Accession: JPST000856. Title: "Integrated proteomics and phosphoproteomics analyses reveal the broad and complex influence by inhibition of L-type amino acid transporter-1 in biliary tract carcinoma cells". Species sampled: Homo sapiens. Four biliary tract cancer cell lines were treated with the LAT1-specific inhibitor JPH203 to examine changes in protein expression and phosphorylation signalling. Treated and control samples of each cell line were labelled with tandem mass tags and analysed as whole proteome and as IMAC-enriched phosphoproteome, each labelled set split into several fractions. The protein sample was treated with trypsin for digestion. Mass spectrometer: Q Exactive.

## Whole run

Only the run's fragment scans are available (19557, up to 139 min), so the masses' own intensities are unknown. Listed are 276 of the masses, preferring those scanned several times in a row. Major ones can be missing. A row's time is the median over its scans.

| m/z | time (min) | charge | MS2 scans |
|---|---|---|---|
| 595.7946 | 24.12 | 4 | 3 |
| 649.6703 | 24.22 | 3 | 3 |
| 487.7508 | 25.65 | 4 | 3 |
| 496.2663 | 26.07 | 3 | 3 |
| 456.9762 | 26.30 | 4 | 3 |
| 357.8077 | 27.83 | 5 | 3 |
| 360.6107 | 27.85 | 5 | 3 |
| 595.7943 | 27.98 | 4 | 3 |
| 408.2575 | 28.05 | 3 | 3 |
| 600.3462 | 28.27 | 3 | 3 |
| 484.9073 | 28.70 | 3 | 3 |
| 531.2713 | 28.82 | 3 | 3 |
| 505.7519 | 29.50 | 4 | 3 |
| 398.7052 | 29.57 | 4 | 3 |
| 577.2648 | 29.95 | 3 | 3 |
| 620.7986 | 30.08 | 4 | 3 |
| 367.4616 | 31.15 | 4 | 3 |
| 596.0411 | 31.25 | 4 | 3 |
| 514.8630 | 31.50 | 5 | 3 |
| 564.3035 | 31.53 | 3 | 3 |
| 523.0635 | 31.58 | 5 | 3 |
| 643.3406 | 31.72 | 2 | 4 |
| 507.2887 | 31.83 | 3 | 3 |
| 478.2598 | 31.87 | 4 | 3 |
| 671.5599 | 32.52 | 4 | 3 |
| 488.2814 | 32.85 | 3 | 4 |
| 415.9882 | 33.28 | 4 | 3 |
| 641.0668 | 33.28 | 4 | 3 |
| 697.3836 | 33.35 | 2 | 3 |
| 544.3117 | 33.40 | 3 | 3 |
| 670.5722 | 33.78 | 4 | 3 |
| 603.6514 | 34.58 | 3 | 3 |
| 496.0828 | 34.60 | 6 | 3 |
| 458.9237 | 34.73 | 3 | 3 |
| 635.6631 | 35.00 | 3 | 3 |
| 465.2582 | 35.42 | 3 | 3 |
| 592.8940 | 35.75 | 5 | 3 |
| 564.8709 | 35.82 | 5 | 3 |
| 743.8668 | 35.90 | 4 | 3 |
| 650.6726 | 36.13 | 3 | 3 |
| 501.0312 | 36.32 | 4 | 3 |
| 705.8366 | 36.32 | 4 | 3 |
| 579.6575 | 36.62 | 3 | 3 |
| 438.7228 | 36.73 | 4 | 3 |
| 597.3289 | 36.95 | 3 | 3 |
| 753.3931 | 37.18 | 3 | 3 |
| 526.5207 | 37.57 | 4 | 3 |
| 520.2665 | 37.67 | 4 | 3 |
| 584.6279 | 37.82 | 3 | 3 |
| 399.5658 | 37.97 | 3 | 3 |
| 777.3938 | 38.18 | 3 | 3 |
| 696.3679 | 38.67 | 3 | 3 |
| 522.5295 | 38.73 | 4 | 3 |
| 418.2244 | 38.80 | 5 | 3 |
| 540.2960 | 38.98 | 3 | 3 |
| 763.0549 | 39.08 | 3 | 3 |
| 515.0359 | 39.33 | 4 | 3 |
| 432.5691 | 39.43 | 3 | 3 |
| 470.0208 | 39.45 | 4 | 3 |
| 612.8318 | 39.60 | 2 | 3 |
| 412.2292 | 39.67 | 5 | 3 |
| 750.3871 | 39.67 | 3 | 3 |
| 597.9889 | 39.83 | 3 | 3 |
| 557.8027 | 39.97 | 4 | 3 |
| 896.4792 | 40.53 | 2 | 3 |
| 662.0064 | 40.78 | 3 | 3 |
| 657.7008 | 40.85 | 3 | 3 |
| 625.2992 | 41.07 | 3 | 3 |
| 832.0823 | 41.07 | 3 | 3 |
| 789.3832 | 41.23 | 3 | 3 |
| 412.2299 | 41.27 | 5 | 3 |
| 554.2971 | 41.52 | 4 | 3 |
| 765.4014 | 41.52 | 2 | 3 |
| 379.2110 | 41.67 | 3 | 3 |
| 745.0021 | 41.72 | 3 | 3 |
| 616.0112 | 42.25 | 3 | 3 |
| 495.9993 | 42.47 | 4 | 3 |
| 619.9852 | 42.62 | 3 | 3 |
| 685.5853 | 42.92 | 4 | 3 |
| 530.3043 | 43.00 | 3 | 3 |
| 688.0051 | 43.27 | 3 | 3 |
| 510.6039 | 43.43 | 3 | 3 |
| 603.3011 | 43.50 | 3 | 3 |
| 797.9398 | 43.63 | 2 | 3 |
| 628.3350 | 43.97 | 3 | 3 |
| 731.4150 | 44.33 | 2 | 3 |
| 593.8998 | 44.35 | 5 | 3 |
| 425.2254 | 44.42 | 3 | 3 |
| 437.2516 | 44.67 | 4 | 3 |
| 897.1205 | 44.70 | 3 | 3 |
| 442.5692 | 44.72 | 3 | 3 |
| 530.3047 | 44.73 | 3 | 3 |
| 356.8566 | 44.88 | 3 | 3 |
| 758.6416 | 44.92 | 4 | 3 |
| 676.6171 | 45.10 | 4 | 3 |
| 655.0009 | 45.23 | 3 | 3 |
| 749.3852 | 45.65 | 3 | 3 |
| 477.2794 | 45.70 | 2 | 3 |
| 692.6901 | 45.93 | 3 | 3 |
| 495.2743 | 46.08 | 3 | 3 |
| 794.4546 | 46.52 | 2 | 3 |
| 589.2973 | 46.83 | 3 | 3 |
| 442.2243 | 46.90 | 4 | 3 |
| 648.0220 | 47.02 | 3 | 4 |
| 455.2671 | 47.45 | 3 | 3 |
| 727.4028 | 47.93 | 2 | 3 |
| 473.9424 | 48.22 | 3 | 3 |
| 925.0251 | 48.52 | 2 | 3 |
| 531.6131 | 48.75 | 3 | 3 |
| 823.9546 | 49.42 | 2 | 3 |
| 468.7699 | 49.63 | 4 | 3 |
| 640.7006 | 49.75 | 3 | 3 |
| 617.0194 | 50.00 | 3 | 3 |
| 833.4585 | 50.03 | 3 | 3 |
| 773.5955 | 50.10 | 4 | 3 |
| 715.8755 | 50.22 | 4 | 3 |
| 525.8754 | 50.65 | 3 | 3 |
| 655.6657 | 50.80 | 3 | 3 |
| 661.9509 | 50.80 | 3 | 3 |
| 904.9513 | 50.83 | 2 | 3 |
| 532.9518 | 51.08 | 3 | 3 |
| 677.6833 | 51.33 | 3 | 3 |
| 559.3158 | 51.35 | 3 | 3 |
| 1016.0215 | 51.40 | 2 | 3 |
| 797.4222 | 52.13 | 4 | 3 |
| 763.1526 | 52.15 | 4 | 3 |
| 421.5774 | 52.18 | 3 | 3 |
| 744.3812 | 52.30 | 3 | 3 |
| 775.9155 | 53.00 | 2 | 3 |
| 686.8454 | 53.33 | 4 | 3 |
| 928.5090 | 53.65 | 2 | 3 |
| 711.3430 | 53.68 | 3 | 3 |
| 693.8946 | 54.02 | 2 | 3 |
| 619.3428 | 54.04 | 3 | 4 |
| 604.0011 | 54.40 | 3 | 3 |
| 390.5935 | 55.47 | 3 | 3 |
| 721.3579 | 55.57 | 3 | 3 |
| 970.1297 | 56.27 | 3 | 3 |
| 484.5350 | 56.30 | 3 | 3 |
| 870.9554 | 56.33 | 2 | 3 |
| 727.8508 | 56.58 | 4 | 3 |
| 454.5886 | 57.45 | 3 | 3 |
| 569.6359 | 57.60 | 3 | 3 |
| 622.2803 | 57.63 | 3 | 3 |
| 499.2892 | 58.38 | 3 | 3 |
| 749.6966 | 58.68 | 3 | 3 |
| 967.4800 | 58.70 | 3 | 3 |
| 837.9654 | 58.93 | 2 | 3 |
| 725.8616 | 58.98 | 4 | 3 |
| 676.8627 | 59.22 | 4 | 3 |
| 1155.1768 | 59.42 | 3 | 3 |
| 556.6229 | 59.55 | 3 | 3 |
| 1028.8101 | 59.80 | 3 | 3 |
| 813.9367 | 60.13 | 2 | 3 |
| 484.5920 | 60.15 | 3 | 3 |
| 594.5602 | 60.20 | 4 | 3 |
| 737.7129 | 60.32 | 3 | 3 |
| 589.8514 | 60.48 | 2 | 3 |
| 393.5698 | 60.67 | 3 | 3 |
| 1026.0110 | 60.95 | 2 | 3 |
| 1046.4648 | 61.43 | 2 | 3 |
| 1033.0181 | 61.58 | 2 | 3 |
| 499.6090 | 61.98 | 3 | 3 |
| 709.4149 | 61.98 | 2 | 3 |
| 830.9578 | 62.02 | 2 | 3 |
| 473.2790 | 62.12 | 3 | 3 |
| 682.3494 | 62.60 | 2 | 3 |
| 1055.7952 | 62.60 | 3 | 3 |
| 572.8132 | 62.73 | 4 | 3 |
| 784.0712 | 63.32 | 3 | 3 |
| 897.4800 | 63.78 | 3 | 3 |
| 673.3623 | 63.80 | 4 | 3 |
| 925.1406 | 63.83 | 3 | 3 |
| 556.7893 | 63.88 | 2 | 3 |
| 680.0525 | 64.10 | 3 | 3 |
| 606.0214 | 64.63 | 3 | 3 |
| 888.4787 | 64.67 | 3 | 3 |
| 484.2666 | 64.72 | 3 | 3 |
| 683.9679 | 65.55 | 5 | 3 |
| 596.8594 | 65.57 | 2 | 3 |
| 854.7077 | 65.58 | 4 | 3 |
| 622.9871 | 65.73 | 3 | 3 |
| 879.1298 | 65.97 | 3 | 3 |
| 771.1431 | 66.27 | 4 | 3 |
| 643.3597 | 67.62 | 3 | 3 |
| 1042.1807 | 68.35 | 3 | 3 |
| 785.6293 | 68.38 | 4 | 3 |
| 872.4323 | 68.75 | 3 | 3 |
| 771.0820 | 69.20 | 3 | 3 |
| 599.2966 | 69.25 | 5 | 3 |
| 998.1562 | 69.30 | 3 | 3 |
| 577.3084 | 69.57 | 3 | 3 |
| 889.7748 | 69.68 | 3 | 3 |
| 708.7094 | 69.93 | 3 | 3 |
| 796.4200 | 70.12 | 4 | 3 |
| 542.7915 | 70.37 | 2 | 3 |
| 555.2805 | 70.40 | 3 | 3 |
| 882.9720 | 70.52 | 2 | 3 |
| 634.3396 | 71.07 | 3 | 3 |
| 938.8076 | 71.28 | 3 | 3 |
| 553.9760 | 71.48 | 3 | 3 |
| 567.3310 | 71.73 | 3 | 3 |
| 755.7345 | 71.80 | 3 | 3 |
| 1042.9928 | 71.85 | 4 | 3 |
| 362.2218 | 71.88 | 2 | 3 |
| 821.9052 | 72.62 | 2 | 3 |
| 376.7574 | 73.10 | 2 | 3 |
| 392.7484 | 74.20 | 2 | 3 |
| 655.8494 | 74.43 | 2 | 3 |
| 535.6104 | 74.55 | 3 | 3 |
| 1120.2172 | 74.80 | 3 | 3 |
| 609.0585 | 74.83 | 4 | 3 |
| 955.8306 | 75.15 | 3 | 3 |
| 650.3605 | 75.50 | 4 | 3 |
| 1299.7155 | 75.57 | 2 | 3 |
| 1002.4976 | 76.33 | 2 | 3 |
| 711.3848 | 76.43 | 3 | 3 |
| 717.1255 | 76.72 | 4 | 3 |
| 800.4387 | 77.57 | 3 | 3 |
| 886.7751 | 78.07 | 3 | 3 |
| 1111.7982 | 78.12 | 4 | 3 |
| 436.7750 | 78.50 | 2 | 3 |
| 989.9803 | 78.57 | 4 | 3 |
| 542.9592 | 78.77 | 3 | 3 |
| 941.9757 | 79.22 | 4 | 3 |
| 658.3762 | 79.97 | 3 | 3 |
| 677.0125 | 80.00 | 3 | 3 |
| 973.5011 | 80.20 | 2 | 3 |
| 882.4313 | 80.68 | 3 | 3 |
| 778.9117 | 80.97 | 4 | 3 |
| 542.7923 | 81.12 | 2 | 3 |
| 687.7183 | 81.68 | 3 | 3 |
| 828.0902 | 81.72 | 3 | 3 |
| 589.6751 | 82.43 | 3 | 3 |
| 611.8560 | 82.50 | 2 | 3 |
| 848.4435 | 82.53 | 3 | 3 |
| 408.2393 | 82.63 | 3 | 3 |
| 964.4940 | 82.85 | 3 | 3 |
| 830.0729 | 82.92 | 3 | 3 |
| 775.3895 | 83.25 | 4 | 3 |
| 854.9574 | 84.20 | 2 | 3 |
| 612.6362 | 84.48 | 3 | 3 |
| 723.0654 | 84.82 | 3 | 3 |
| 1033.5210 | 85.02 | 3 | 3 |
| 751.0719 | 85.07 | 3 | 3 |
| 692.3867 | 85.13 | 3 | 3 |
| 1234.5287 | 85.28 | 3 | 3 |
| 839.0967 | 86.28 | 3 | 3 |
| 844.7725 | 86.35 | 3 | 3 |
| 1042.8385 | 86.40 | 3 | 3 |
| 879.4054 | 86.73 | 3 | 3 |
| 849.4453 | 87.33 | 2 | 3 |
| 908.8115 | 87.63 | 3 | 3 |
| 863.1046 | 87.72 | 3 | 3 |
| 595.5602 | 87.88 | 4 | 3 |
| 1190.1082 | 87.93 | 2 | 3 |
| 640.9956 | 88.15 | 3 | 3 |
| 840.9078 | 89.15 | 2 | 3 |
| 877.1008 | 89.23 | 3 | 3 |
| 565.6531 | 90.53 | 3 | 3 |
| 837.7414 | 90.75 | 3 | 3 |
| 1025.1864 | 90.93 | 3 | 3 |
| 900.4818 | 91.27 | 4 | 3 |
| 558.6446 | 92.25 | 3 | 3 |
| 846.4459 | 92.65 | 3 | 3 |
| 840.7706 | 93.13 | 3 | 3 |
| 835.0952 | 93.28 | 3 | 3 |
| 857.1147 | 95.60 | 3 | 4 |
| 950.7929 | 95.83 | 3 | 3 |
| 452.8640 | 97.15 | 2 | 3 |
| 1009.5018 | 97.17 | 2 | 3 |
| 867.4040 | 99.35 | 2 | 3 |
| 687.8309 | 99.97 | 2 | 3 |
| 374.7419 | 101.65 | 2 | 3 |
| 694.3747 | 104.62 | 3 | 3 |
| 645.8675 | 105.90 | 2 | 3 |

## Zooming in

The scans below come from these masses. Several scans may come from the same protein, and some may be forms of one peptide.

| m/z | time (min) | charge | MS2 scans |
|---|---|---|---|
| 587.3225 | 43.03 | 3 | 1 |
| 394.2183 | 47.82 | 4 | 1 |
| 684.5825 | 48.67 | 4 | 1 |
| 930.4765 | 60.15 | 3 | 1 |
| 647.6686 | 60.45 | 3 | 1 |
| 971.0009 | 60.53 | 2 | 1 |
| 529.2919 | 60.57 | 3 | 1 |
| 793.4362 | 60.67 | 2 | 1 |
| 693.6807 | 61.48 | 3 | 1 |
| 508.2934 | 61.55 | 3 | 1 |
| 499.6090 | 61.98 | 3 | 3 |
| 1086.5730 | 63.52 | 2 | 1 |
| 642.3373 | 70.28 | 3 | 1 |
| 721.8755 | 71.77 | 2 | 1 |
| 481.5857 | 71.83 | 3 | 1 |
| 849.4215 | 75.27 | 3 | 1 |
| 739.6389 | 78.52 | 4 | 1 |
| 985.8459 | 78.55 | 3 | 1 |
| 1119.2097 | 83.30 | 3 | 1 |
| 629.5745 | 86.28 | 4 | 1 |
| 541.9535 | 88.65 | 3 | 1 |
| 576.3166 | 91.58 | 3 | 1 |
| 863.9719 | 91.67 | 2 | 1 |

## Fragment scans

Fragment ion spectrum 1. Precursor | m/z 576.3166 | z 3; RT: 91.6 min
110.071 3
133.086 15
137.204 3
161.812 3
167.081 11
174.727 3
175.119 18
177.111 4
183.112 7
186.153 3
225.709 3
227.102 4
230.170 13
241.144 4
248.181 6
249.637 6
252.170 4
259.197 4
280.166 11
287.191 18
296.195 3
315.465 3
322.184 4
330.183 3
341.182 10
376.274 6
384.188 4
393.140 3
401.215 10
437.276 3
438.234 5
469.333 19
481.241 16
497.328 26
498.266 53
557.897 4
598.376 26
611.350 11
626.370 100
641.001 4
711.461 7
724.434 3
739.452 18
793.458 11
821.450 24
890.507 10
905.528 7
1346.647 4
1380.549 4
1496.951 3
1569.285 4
Putative IDs:
#1 [+229.1629]-GPLELPS[+79.9663]IIPPER (almost certain, 99%)
Peak identities: y(1) (175.119), y(3) (401.215), y(4) (498.266), y(4)++ (249.637), y(5) (611.350), y(6) (724.434), b(1) (287.191), b(3) (497.328), b(4) (626.370), b(5) (739.452), y(3)-NH3 (384.188), y(4)-NH3 (481.241), y(7)-H3PO4 (793.458), y(8)-H3PO4 (890.507), b(7)-H3PO4 (905.528), a(1) (259.197), a(3) (469.333), a(4) (598.376), a(5) (711.461), internal PE (227.102), tag ion (230.170)

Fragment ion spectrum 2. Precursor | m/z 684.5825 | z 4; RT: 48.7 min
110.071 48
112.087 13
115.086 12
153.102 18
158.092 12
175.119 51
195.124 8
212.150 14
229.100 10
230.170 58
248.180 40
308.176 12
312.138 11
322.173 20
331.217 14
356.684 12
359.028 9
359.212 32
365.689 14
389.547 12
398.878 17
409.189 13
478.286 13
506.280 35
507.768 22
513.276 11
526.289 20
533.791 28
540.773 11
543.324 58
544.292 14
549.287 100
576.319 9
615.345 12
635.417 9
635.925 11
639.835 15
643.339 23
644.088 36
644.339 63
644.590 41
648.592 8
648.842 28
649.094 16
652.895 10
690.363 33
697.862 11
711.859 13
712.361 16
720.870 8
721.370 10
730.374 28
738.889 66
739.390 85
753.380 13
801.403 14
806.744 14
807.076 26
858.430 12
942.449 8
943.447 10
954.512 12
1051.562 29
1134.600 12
Putative IDs:
#1 [+229.1629]-EFHSAGRT[+79.9663]PPMM[+15.9949]PGSQRPLSAR (about even, 60%)
#2 [+229.1629]-EFHSAGRT[+79.9663]PPM[+15.9949]MPGSQRPLSAR (about even, 40%)
Peak identities (first sequence): y(1) (175.119), y(5) (543.324), b(1) (359.212), b(2) (506.280), b(3) (643.339), b(3)++ (322.173), b(4) (730.374), b(4)++ (365.689), b(5) (801.403), b(6) (858.430), b(7)++ (507.768), y(1)-NH3 (158.092), y(9)-NH3 (954.512), y(10)-NH3 (1051.562), b(4)-H2O (712.361), b(4)-H2O++ (356.684), b(8)-H3PO4++ (549.287), b(11)-H3PO4++ (711.859), a(1) (331.217), a(2) (478.286), a(3) (615.345), internal PM (229.100), Imm-H (110.071), Imm-R-NH3 (112.087), tag ion (230.170)

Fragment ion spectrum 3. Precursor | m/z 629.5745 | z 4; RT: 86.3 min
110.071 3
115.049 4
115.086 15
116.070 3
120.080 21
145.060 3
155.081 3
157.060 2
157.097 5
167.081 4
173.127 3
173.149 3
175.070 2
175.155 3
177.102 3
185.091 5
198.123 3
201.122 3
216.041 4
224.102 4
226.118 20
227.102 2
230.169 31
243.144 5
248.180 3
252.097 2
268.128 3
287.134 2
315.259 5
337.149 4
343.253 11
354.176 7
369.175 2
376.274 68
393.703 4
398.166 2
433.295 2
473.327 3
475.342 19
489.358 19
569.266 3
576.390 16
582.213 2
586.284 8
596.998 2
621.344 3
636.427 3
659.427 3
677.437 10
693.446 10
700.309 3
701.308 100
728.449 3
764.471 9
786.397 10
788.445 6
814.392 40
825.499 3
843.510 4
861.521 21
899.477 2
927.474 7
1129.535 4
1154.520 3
Putative IDs:
#1 [+229.1629]-IY[+79.9663]DILSDN[+0.9840]GPQQPSTTVK[+229.1629] (about even, 55%)
#2 [+229.1629]-IY[+79.9663]DILSDNGPQQPSTTVK[+229.1629] isolated at M+1 (less likely, 25%)
Peak identities (first sequence): y(1) (376.274), y(2) (475.342), y(3) (576.390), y(4) (677.437), y(5) (764.471), y(6) (861.521), b(1) (343.253), b(2) (586.284), b(3) (701.308), b(4) (814.392), b(5) (927.474), b(7) (1129.535), y(4)-H2O (659.427), y(6)-H2O (843.510), y(15)-NH3++ (899.477), a(1) (315.259), a(4) (786.397), internal GP (155.081), internal PS-CO (157.097), internal PS-H2O (167.081), internal LS-CO (173.127), internal PS (185.091), internal PQ-CO (198.123), internal LS (201.122), internal PQ (226.118), internal PQQ (354.176), internal N[+0.9840]GPQ (398.166), Imm-Y(ph) (216.041), tag ion (230.169)

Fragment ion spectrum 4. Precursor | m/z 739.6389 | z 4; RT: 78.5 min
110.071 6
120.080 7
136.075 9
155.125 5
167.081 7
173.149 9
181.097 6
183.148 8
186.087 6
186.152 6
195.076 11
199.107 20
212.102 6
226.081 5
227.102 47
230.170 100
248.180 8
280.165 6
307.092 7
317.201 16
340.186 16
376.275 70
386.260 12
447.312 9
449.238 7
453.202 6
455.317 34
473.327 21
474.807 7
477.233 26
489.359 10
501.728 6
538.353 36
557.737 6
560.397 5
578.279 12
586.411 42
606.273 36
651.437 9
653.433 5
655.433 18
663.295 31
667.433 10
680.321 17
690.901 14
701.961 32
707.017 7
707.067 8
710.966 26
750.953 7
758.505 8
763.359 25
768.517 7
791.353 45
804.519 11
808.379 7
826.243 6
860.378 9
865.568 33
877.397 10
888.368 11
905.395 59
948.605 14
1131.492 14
Putative IDs:
#1 [+229.1629]-SC[+57.0215]EGQNPELLPK[+229.1629]T[+79.9663]PIS[+79.9663]PLK[+229.1629] (almost certain, 99%)
Peak identities: y(1) (376.275), y(2) (489.359), y(3) (586.411), b(1) (317.201), b(2) (477.233), b(3) (606.273), b(4) (663.295), b(5) (791.353), b(6) (905.395), b(8) (1131.492), y(4)-H3PO4 (655.433), y(5)-H3PO4 (768.517), y(6)-H3PO4 (865.568), y(9)-H3PO4++ (750.953), b(6)-NH3 (888.368), a(2) (449.238), a(3) (578.279), a(5) (763.359), a(6) (877.397), internal GQ (186.087), internal PE-CO (199.107), internal NP (212.102), internal PE (227.102), internal PEL (340.186), internal PK[+229.1629] (455.317), tag ion (230.170)

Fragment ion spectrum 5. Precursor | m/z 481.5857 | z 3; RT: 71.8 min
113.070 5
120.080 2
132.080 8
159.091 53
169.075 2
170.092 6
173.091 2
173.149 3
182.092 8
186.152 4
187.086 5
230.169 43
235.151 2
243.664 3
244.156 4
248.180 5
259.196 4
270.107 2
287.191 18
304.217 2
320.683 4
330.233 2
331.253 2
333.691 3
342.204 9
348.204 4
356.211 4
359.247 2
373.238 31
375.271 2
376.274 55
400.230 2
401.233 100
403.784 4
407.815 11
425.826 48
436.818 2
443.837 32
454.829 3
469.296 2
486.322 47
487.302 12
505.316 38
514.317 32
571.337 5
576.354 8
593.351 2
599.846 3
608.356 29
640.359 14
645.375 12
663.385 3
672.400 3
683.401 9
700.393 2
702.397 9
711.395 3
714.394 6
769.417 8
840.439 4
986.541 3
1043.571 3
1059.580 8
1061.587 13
Putative IDs:
#1 [+229.1629]-GNIWS[+79.9663]AEK[+229.1629] (almost certain, 99%)
Peak identities: y(1) (376.274), y(2) (505.316), y(3) (576.354), b(1) (287.191), b(2) (401.233), b(3) (514.317), b(4) (700.393), y(1)-NH3 (359.247), y(2)-H2O (487.302), y(2)-H2O++ (244.156), y(4)-H3PO4 (645.375), b(5)-H3PO4 (769.417), a(1) (259.196), a(2) (373.238), a(3) (486.322), a(4) (672.400), Imm-W (159.091), tag ion (230.169)

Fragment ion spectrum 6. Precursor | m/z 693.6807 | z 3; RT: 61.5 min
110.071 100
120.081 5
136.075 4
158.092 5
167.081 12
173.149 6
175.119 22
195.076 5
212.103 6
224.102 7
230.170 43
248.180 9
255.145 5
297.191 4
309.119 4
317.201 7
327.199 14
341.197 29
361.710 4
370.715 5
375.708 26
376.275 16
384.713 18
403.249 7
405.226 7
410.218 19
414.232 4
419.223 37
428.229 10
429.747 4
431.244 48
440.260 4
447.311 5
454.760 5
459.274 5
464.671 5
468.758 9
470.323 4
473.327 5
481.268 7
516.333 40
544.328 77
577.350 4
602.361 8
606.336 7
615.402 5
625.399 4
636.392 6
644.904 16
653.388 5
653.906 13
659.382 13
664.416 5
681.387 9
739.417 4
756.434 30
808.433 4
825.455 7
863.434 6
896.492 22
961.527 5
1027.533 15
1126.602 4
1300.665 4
Putative IDs:
#1 [+229.1629]-SNIHSSVMAS[+79.9663]PGGLSAVR (almost certain, 99%)
Peak identities: y(1) (175.119), y(6) (602.361), y(7) (659.382), y(8) (756.434), b(1) (317.201), b(2) (431.244), b(3) (544.328), b(4) (681.387), b(4)++ (341.197), b(5)++ (384.713), b(6)++ (428.229), y(1)-NH3 (158.092), y(9)-H3PO4 (825.455), y(10)-H3PO4 (896.492), y(11)-H3PO4 (1027.533), y(12)-H3PO4 (1126.602), y(14)-H3PO4 (1300.665), b(5)-H2O++ (375.708), b(6)-H2O++ (419.223), b(7)-H2O++ (468.758), a(2) (403.249), a(3) (516.333), a(4) (653.388), internal PGG (212.103), Imm-H (110.071), tag ion (230.170)

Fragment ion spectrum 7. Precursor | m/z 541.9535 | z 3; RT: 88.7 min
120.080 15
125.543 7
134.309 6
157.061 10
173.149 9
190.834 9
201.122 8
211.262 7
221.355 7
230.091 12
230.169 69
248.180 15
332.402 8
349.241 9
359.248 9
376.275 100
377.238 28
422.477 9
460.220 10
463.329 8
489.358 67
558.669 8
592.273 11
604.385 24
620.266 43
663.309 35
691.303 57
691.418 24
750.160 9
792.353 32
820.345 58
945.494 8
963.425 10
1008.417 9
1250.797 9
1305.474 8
Putative IDs:
#1 [+229.1629]-FY[+79.9663]AELSDLK[+229.1629] (almost certain, 99%)
Peak identities: y(1) (376.275), y(2) (489.358), y(3) (604.385), y(4) (691.418), b(1) (377.238), b(2) (620.266), b(3) (691.303), b(4) (820.345), y(1)-NH3 (359.248), a(1) (349.241), a(2) (592.273), a(3) (663.309), a(4) (792.353), internal LS (201.122), Imm-F (120.080), tag ion (230.169)

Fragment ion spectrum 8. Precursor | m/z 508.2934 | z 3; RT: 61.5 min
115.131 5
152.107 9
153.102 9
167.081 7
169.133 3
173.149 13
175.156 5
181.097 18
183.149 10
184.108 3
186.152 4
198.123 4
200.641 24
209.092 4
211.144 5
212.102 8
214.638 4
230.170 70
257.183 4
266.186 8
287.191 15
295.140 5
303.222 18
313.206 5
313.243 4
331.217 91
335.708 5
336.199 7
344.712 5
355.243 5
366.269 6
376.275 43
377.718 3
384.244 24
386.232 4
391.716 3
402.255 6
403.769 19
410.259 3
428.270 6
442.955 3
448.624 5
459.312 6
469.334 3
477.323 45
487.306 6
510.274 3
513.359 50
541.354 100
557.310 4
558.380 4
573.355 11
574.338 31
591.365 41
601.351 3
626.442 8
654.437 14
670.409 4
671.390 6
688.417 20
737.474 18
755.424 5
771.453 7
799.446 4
Putative IDs:
#1 [+229.1629]-TPIIT[+79.9663]PNTK[+229.1629] (almost certain, 99%)
Peak identities: y(1) (376.275), y(2) (477.323), y(3) (591.365), y(4) (688.417), y(4)++ (344.712), b(1) (331.217), b(2) (428.270), b(3) (541.354), b(4) (654.437), y(2)-H2O (459.312), y(3)-H2O (573.355), y(3)-NH3 (574.338), y(4)-H2O (670.409), y(4)-NH3 (671.390), y(4)-H2O++ (335.708), y(4)-NH3++ (336.199), y(5)-H3PO4 (771.453), y(5)-H3PO4++ (386.232), b(2)-H2O (410.259), b(5)-H3PO4 (737.474), a(1) (303.222), a(3) (513.359), a(4) (626.442), internal PI-CO (183.149), internal PN-CO (184.108), internal PI (211.144), internal PN (212.102), tag ion (230.170)

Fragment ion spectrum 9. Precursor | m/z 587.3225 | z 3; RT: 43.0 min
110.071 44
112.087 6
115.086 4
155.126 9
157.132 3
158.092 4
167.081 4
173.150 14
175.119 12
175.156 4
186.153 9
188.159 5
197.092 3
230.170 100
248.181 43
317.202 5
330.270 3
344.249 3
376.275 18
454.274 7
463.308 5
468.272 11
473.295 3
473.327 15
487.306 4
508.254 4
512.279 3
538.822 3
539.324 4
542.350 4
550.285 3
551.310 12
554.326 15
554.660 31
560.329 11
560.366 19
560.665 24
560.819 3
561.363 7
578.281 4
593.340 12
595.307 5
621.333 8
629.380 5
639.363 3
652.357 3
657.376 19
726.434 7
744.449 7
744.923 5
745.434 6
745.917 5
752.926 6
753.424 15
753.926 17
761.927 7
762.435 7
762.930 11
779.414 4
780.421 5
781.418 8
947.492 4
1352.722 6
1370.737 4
Putative IDs:
#1 [+229.1629]-SC[+57.0215]TK[+229.1629]PS[+79.9663]PSK[+229.1629] isolated at M+1 (more likely than not, 75%)
Peak identities: y(1) (376.275), y(2) (463.308), y(3) (560.366), b(1) (317.202), b(3) (578.281), b(4)++ (468.272), y(3)-H2O (542.350), y(4)-H3PO4 (629.380), y(5)-H3PO4 (726.434), b(6)-H3PO4++ (551.310), a(3) (550.285), precursor-H3PO4+++ (554.326), tag ion (230.170), precursor-H3PO4+++ 13C (554.660)

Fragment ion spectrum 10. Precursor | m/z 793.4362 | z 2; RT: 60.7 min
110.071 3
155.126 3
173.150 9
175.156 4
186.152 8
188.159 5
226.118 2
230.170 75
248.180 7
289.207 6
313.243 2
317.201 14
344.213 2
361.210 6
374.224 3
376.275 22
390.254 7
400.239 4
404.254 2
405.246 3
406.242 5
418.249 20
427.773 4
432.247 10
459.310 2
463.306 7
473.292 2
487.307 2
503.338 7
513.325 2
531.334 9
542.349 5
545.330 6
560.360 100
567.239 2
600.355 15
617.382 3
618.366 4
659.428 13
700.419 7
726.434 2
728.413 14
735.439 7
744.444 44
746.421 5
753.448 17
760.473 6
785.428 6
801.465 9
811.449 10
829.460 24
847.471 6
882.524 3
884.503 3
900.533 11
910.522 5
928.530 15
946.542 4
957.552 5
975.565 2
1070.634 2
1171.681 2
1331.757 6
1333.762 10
Putative IDs:
#1 [+229.1629]-STLSQT[+79.9663]VPSK[+229.1629] (more likely than not, 80%)
#2 [+229.1629]-STLS[+79.9663]QTVPSK[+229.1629] (less likely, 15%)
Peak identities (first sequence): y(1) (376.275), y(2) (463.306), y(3) (560.360), y(4) (659.428), b(1) (317.201), b(2) (418.249), b(3) (531.334), b(4) (618.366), b(5) (746.421), y(3)-H2O (542.349), y(7)-H3PO4 (957.552), y(8)-H3PO4 (1070.634), y(9)-H3PO4 (1171.681), b(2)-H2O (400.239), b(3)-H2O (513.325), b(4)-H2O (600.355), b(5)-H2O (728.413), b(6)-H3PO4 (829.460), b(7)-H3PO4 (928.530), a(1) (289.207), a(2) (390.254), a(3) (503.338), precursor-H3PO4++ (744.444), tag ion (230.170)

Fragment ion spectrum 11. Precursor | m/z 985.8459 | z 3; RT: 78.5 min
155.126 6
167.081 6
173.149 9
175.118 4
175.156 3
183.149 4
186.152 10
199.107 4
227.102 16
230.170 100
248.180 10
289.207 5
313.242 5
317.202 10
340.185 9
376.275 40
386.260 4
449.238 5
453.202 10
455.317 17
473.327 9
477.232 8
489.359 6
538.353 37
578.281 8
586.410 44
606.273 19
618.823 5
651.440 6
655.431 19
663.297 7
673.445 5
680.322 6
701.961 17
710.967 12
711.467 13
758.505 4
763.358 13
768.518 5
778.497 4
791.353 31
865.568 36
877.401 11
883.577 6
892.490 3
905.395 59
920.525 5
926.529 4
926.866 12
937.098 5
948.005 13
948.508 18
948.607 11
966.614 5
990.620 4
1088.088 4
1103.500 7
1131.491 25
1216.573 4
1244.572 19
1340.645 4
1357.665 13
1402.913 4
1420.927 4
The same neutral mass as scan 4, at another charge and at about the same time. The peaks in common include scan 4's b(3), b(4), b(5), b(6), b(8), y(1), y(2) and y(3).
Putative IDs:
#1 [+229.1629]-SC[+57.0215]EGQNPELLPK[+229.1629]T[+79.9663]PIS[+79.9663]PLK[+229.1629] (almost certain, 99%)
Peak identities: y(1) (376.275), y(2) (489.359), y(3) (586.410), b(1) (317.202), b(2) (477.232), b(3) (606.273), b(4) (663.297), b(5) (791.353), b(6) (905.395), b(8) (1131.491), b(9) (1244.572), b(10) (1357.665), y(4)-H3PO4 (655.431), y(5)-H3PO4 (768.518), y(6)-H3PO4 (865.568), b(13)-H3PO4++ (948.005), a(1) (289.207), a(2) (449.238), a(3) (578.281), a(5) (763.358), a(6) (877.401), a(8) (1103.500), a(9) (1216.573), internal PE-CO (199.107), internal PE (227.102), internal PEL (340.185), internal PK[+229.1629] (455.317), tag ion (230.170), b(13)-H3PO4++ 13C (948.508)

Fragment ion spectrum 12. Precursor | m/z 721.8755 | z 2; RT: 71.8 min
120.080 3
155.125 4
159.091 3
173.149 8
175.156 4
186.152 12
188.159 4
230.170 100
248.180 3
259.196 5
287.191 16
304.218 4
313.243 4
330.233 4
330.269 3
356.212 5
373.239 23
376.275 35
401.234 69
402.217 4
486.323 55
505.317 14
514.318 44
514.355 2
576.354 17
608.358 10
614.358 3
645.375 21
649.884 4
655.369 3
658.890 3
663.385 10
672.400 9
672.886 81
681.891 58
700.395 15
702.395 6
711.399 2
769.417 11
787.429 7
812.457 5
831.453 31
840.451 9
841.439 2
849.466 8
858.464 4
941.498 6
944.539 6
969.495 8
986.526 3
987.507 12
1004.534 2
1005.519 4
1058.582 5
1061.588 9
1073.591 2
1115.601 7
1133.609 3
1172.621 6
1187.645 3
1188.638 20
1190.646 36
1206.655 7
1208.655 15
Same neutral mass as scan 5, at another charge and at about the same time. Shared peaks include that scan's b(1), b(2), b(3), b(4), y(1), y(2) and y(3).
Putative IDs:
#1 [+229.1629]-GNIWS[+79.9663]AEK[+229.1629] (almost certain, 99%)
Peak identities: y(1) (376.275), y(2) (505.317), y(3) (576.354), b(1) (287.191), b(2) (401.234), b(3) (514.318), b(4) (700.395), y(4)-H3PO4 (645.375), y(5)-H3PO4 (831.453), y(6)-H3PO4 (944.539), y(7)-H3PO4 (1058.582), b(5)-H3PO4 (769.417), b(6)-H3PO4 (840.451), b(7)-H3PO4 (969.495), a(1) (259.196), a(2) (373.239), a(3) (486.323), a(4) (672.400), precursor-H3PO4++ (672.886), Imm-W (159.091), tag ion (230.170)

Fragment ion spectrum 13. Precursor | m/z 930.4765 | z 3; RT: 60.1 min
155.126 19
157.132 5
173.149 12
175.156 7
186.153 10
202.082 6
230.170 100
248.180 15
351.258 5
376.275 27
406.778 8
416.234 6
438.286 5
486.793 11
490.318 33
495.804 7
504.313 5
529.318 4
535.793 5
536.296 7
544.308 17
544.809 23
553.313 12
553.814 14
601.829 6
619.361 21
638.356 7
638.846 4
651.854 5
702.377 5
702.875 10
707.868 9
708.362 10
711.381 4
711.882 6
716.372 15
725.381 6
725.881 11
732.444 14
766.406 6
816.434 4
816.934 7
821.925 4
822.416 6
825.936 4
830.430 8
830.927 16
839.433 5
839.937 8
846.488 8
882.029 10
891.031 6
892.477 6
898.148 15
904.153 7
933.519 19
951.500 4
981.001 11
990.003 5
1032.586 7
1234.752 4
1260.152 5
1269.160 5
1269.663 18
Putative IDs:
#1 [+229.1629]-K[+229.1629]RC[+57.0215]S[+79.9663]DNTEVEVSNLENK[+229.1629] (about even, 55%)
#2 [+229.1629]-K[+229.1629]RC[+57.0215]SDNT[+79.9663]EVEVSNLENK[+229.1629] (about even, 45%)
Peak identities (first sequence): y(1) (376.275), y(2) (490.318), y(3) (619.361), y(4) (732.444), y(5) (846.488), y(6) (933.519), y(7) (1032.586), b(4)-H3PO4++ (486.793), b(5)-H3PO4++ (544.308), b(7)-H3PO4++ (651.854), b(8)-H3PO4++ (716.372), b(10)-H3PO4++ (830.430), tag ion (230.170), b(10)-H3PO4++ 13C (830.927)

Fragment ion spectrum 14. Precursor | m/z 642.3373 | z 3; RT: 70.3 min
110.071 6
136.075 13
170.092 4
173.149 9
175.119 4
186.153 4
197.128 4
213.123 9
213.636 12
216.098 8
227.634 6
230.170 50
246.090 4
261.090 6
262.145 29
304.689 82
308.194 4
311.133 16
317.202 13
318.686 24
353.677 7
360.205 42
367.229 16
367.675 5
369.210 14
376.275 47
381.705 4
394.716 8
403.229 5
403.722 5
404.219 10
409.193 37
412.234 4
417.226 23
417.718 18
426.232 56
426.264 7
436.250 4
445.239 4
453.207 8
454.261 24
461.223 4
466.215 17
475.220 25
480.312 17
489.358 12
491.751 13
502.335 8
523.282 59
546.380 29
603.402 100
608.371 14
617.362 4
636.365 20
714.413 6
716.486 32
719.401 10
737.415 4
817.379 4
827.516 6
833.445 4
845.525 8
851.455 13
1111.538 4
Putative IDs:
#1 [+229.1629]-SHS[+79.9663]ITNMEIGGLK[+229.1629] (almost certain, 99%)
Peak identities: y(1) (376.275), y(2) (489.358), y(3) (546.380), y(4) (603.402), y(5) (716.486), y(6) (845.525), b(1) (317.202), b(2) (454.261), b(2)++ (227.634), b(3)++ (311.133), b(4)++ (367.675), b(6)++ (475.220), y(6)-H2O (827.516), b(2)-H2O (436.250), b(3)-H3PO4 (523.282), b(3)-H3PO4++ (262.145), b(4)-H3PO4 (636.365), b(4)-H3PO4++ (318.686), b(5)-H3PO4 (737.415), b(5)-H2O (817.379), b(5)-H3PO4++ (369.210), b(5)-H2O++ (409.193), b(6)-H3PO4 (851.455), b(6)-H3PO4++ (426.232), b(6)-H2O++ (466.215), b(7)-H3PO4++ (491.751), b(8)-H3PO4 (1111.538), a(2) (426.264), internal TN (216.098), internal NM (246.090), internal ME (261.090), Imm-H (110.071), tag ion (230.170)

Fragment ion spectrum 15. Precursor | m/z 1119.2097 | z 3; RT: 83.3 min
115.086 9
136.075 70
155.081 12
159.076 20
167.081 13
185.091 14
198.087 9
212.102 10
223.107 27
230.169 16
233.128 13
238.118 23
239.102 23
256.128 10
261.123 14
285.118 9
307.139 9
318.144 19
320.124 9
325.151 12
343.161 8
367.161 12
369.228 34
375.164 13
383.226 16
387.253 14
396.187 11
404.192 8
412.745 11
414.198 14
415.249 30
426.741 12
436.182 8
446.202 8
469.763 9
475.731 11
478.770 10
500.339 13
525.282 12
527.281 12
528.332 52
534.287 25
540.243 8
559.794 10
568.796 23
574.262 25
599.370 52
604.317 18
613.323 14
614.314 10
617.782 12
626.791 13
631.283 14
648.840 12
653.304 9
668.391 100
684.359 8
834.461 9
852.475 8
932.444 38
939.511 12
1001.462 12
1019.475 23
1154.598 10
Putative IDs: no peptide assigned

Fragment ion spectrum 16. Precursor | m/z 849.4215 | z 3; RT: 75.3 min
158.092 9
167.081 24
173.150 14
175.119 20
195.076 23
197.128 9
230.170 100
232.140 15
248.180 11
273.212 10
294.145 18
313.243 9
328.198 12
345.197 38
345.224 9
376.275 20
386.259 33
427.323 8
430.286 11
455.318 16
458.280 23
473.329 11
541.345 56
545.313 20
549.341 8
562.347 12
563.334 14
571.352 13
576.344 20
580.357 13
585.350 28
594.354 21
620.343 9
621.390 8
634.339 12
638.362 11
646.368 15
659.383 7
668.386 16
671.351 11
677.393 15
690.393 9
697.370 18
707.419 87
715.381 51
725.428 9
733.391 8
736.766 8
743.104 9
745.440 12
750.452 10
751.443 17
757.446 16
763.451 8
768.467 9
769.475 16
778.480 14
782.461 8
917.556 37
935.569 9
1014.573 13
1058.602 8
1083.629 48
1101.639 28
Putative IDs:
#1 [+229.1629]-DLSTS[+79.9663]PK[+229.1629]PS[+79.9663]PIPS[+79.9663]PVLGR (highly likely, 95%)
Peak identities: y(1) (175.119), y(2) (232.140), y(3) (345.224), y(5) (541.345), b(1) (345.197), b(2) (458.280), b(3) (545.313), b(7)++ (634.339), y(1)-NH3 (158.092), y(3)-NH3 (328.198), y(7)-H3PO4 (707.419), y(9)-H3PO4 (917.556), b(5)-H3PO4 (715.381), b(7)-H3PO4++ (585.350), a(2) (430.286), tag ion (230.170)

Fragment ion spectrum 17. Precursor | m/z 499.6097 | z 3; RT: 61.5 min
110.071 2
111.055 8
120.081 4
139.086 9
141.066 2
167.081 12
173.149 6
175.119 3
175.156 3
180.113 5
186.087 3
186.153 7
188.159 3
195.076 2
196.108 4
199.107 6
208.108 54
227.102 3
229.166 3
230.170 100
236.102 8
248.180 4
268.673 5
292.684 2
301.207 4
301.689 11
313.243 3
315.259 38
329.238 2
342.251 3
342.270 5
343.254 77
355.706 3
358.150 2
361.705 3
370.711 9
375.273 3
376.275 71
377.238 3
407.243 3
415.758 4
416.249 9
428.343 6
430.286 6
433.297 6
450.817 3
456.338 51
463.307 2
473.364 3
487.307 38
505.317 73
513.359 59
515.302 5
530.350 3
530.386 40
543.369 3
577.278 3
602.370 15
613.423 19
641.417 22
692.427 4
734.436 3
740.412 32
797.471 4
Putative IDs:
#1 [+229.1629]-ILGQSS[+79.9663]PEK[+229.1629] (more likely than not, 70%)
#2 [+229.1629]-ILGQS[+79.9663]SPEK[+229.1629] (less likely, 30%)
Peak identities (first sequence): y(1) (376.275), y(2) (505.317), y(3) (602.370), y(3)++ (301.689), b(1) (343.254), b(2) (456.338), b(3) (513.359), b(4) (641.417), y(2)-H2O (487.307), y(3)-H2O++ (292.684), b(6)-H3PO4 (797.471), a(1) (315.259), a(2) (428.343), a(4) (613.423), internal GQ (186.087), internal PE-CO (199.107), internal PE (227.102), tag ion (230.170)

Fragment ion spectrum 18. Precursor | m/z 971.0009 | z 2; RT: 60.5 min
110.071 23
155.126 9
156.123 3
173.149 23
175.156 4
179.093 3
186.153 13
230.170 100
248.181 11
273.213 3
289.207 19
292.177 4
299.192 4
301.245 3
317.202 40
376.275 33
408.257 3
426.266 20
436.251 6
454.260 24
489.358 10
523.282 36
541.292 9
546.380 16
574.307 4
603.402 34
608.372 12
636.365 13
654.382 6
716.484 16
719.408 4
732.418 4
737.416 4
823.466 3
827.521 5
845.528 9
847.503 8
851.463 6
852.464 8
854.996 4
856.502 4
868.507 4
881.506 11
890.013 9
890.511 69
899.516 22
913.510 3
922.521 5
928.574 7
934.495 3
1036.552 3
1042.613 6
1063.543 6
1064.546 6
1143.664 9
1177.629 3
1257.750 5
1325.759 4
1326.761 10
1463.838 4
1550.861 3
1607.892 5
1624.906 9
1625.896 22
Compared with scan 14, the neutral mass is about 16.00 Da heavier. Shared peaks include that scan's b(1), b(2), y(1), y(2), y(3), y(4), y(5) and y(6).
Putative IDs:
#1 [+229.1629]-SHSIT[+79.9663]NM[+15.9949]EIGGLK[+229.1629] (almost certain, 98%)
Peak identities: y(1) (376.275), y(2) (489.358), y(3) (546.380), y(4) (603.402), y(5) (716.484), y(6) (845.528), b(1) (317.202), b(2) (454.260), b(3) (541.292), b(4) (654.382), y(6)-H2O (827.521), y(8)-CH4SO (1042.613), b(2)-H2O (436.251), b(3)-H2O (523.282), b(4)-H2O (636.365), b(5)-H3PO4 (737.416), b(6)-H3PO4 (851.463), a(1) (289.207), a(2) (426.266), Imm-H (110.071), tag ion (230.170)

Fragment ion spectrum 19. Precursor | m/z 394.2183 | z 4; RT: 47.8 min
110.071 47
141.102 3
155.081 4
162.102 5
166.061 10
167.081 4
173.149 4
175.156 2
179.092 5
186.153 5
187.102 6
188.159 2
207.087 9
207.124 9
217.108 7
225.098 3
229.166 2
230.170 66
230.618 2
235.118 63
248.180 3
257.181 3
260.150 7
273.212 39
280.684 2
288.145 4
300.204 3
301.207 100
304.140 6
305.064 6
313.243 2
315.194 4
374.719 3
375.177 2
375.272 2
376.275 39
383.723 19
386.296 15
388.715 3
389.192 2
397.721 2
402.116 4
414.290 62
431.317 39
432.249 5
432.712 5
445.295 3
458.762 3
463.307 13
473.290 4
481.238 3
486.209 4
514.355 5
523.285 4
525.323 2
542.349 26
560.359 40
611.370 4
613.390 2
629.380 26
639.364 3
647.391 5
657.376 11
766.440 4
Putative IDs:
#1 [+229.1629]-ALQAPHS[+79.9663]PSK[+229.1629] (almost certain, 99%)
Peak identities: y(1) (376.275), y(2) (463.307), y(3) (560.359), y(3)++ (280.684), y(5)++ (432.712), y(6)++ (481.238), b(1) (301.207), b(2) (414.290), b(3) (542.349), b(4) (613.390), y(2)-H2O (445.295), y(4)-H3PO4 (629.380), y(4)-H3PO4++ (315.194), y(5)-H3PO4 (766.440), y(5)-H3PO4++ (383.723), y(6)-H3PO4++ (432.249), b(3)-NH3 (525.323), b(7)-H3PO4++ (458.762), a(1) (273.212), a(2) (386.296), a(3) (514.355), internal PH-CO (207.124), internal PH (235.118), internal HS[+79.9663] (305.064), internal PHS[+79.9663] (402.116), Imm-H (110.071), tag ion (230.170)

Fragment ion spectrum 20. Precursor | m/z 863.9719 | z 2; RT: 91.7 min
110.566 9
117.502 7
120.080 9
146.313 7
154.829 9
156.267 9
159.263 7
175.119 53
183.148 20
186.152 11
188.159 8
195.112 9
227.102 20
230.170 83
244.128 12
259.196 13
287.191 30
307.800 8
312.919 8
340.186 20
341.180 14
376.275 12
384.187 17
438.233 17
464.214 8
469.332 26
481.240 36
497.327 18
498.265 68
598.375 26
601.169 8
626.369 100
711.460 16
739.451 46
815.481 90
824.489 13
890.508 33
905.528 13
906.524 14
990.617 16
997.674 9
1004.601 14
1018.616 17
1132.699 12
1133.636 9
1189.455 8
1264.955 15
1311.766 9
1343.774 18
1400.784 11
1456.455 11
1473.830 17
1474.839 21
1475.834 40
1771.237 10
Same neutral mass as scan 1, at another charge and at about the same time. Recurring here: that scan's b(1), b(3), b(4), b(5), y(1) and y(4).
Putative IDs:
#1 [+229.1629]-GPLELPS[+79.9663]IIPPER (almost certain, 99%)
Peak identities: y(1) (175.119), y(4) (498.265), b(1) (287.191), b(3) (497.327), b(4) (626.369), b(5) (739.451), y(3)-NH3 (384.187), y(4)-NH3 (481.240), y(8)-H3PO4 (890.508), b(7)-H3PO4 (905.528), b(8)-H3PO4 (1018.616), a(1) (259.196), a(3) (469.332), a(4) (598.375), a(5) (711.460), internal PP (195.112), internal PE (227.102), internal PLE (340.186), tag ion (230.170), b(7)-H3PO4 13C (906.524)

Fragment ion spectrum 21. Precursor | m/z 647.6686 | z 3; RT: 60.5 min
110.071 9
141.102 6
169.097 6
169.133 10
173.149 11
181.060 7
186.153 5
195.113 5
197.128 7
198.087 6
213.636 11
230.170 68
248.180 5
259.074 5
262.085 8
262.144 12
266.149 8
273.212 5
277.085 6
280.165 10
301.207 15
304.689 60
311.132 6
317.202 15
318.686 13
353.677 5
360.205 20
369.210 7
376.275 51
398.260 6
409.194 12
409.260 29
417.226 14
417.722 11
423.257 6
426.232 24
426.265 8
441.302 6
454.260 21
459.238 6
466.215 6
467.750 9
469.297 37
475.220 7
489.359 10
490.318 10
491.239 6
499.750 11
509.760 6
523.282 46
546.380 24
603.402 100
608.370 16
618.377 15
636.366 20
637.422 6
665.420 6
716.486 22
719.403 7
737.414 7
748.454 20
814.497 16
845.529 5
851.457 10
Same neutral mass as scan 18, at another charge and at about the same time. A modification may sit on another residue here, which would move the fragments between the two sites. Shared peaks include that scan's b(1), b(2), y(1), y(2), y(3), y(4), y(5) and y(6).
Putative IDs:
#1 [+229.1629]-SHS[+79.9663]ITNM[+15.9949]EIGGLK[+229.1629] (almost certain, 99%)
Peak identities: y(1) (376.275), y(2) (489.359), y(3) (546.380), y(4) (603.402), y(5) (716.486), y(6) (845.529), b(1) (317.202), b(2) (454.260), b(3)++ (311.132), b(6)++ (475.220), b(3)-H3PO4 (523.282), b(3)-H3PO4++ (262.144), b(4)-H3PO4 (636.366), b(4)-H3PO4++ (318.686), b(5)-H3PO4 (737.414), b(5)-H3PO4++ (369.210), b(5)-H2O++ (409.194), b(6)-H3PO4 (851.457), b(6)-H3PO4++ (426.232), b(6)-H2O++ (466.215), b(7)-H3PO4++ (499.750), a(2) (426.265), internal M[+15.9949]E-H2O (259.074), internal NM[+15.9949] (262.085), internal M[+15.9949]E (277.085), Imm-H (110.071), tag ion (230.170)

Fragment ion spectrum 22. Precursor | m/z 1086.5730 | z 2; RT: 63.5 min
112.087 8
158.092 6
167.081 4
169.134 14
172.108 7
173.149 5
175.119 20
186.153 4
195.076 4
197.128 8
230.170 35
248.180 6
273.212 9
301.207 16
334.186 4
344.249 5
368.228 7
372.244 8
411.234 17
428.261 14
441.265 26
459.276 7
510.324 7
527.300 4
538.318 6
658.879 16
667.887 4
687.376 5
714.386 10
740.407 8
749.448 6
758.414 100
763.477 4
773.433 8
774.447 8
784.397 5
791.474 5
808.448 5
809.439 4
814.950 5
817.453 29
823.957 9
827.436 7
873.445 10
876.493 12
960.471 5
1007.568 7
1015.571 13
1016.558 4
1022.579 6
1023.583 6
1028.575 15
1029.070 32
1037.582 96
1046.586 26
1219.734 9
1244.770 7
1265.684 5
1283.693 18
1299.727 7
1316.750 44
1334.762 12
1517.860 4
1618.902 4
Putative IDs:
#1 [+229.1629]-AASPPRPLLS[+79.9663]N[+0.9840]ASATPVGR (highly likely, 90%)
Peak identities: y(1) (175.119), y(4) (428.261), y(7) (687.376), y(8) (758.414), y(9) (873.445), b(1) (301.207), b(2) (372.244), b(3) (459.276), y(1)-NH3 (158.092), y(4)-NH3 (411.234), y(8)-H2O (740.407), y(13)-H3PO4 (1265.684), y(16)-H3PO4++ (808.448), b(3)-H2O (441.265), b(4)-H2O (538.318), b(6)-H2O (791.474), b(11)-H3PO4 (1316.750), b(11)-H3PO4++ (658.879), b(14)-H3PO4++ (773.433), b(15)-H3PO4++ (823.957), a(1) (273.212), a(2) (344.249), precursor-H3PO4++ (1037.582), internal PV-CO (169.134), internal PV (197.128), Imm-R-NH3 (112.087), tag ion (230.170)

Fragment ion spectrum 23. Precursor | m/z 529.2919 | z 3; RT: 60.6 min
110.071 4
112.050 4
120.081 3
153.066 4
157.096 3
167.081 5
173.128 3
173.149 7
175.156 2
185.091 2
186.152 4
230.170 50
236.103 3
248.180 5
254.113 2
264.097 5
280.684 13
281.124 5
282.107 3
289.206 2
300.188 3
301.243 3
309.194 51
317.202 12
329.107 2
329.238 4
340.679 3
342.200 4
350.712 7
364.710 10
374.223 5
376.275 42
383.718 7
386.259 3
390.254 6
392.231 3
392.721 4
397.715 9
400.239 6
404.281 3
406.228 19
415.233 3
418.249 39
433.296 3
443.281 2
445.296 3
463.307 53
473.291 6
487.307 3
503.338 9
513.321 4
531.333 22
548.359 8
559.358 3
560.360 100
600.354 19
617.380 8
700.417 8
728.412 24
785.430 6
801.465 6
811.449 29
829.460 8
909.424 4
Putative IDs:
#1 [+229.1629]-STLS[+79.9663]QTVPSK[+229.1629] (almost certain, 99%)
Peak identities: y(1) (376.275), y(2) (463.307), y(3) (560.360), y(3)++ (280.684), b(1) (317.202), b(2) (418.249), b(3) (531.333), y(2)-H2O (445.296), b(2)-H2O (400.239), b(3)-H2O (513.321), b(4)-H3PO4 (600.354), b(5)-H3PO4 (728.412), b(6)-H3PO4 (829.460), b(6)-H2O (909.424), a(1) (289.206), a(2) (390.254), a(3) (503.338), internal PS-CO (157.096), internal PS-H2O (167.081), internal PS (185.091), tag ion (230.170)

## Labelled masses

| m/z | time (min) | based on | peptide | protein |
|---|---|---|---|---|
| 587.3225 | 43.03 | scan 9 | [+229.1629]-SC[+57.0215]TK[+229.1629]PS[+79.9663]PSK[+229.1629] isolated at M+1 (uncertain) | ANLN, if the peptide is right |
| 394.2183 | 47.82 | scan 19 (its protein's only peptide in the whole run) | [+229.1629]-ALQAPHS[+79.9663]PSK[+229.1629] | PBXIP1 (rests on one peptide) |
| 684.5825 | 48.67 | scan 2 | [+229.1629]-EFHSAGRT[+79.9663]PPMM[+15.9949]PGSQRPLSAR (site uncertain) | ERBIN |
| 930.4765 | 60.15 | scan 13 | [+229.1629]-K[+229.1629]RC[+57.0215]S[+79.9663]DNTEVEVSNLENK[+229.1629] (site uncertain) | ANLN |
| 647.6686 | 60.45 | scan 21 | [+229.1629]-SHS[+79.9663]ITNM[+15.9949]EIGGLK[+229.1629] | ERBIN |
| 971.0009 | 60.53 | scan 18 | [+229.1629]-SHSIT[+79.9663]NM[+15.9949]EIGGLK[+229.1629] | ERBIN |
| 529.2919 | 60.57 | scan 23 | [+229.1629]-STLS[+79.9663]QTVPSK[+229.1629] | ANLN |
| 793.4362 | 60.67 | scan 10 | [+229.1629]-STLSQT[+79.9663]VPSK[+229.1629] (site uncertain) | ANLN |
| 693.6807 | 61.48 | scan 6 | [+229.1629]-SNIHSSVMAS[+79.9663]PGGLSAVR | ANLN |
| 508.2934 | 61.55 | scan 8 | [+229.1629]-TPIIT[+79.9663]PNTK[+229.1629] | ANLN |
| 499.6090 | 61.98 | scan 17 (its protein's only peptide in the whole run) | [+229.1629]-ILGQSS[+79.9663]PEK[+229.1629] (site uncertain) | ARID4A (rests on one peptide) |
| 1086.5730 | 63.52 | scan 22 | [+229.1629]-AASPPRPLLS[+79.9663]N[+0.9840]ASATPVGR | ANLN |
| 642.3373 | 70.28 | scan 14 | [+229.1629]-SHS[+79.9663]ITNMEIGGLK[+229.1629] | ERBIN |
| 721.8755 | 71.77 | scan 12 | [+229.1629]-GNIWS[+79.9663]AEK[+229.1629] | ANLN |
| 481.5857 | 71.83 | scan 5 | [+229.1629]-GNIWS[+79.9663]AEK[+229.1629] | ANLN |
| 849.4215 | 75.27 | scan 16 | [+229.1629]-DLSTS[+79.9663]PK[+229.1629]PS[+79.9663]PIPS[+79.9663]PVLGR | EHBP1 |
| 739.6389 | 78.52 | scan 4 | [+229.1629]-SC[+57.0215]EGQNPELLPK[+229.1629]T[+79.9663]PIS[+79.9663]PLK[+229.1629] | ANLN |
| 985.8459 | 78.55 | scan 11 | [+229.1629]-SC[+57.0215]EGQNPELLPK[+229.1629]T[+79.9663]PIS[+79.9663]PLK[+229.1629] | ANLN |
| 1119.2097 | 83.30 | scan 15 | unlabelled | - |
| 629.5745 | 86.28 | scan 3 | [+229.1629]-IY[+79.9663]DILSDN[+0.9840]GPQQPSTTVK[+229.1629] (uncertain) | ERBIN |
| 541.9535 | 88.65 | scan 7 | [+229.1629]-FY[+79.9663]AELSDLK[+229.1629] | EHBP1 |
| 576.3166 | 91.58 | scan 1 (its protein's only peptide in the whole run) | [+229.1629]-GPLELPS[+79.9663]IIPPER | TMEM92 (rests on one peptide) |
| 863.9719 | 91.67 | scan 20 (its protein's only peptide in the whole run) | [+229.1629]-GPLELPS[+79.9663]IIPPER | TMEM92 (rests on one peptide) |

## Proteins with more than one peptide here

- Scans 2, 3, 14, 18 and 21: 3 peptides of Erbin (ERBIN, Q96RT1). These scans cover residues 870-900 and 1109-1130 of its 1412 residues.
- Scans 4, 5, 6, 8, 10, 11, 12, 13, 22 and 23: 7 peptides of Anillin (ANLN, Q9NQW6). These scans cover residues 69-85, 180-198, 308-326, 336-345, 397-405, 445-452 and 918-935 of its 1124 residues. Scan 9 may belong here too.
- Scans 7 and 16: 2 peptides of EH domain-binding protein 1 (EHBP1, Q8NDI1). These scans cover residues 424-441 and 584-592 of its 1231 residues.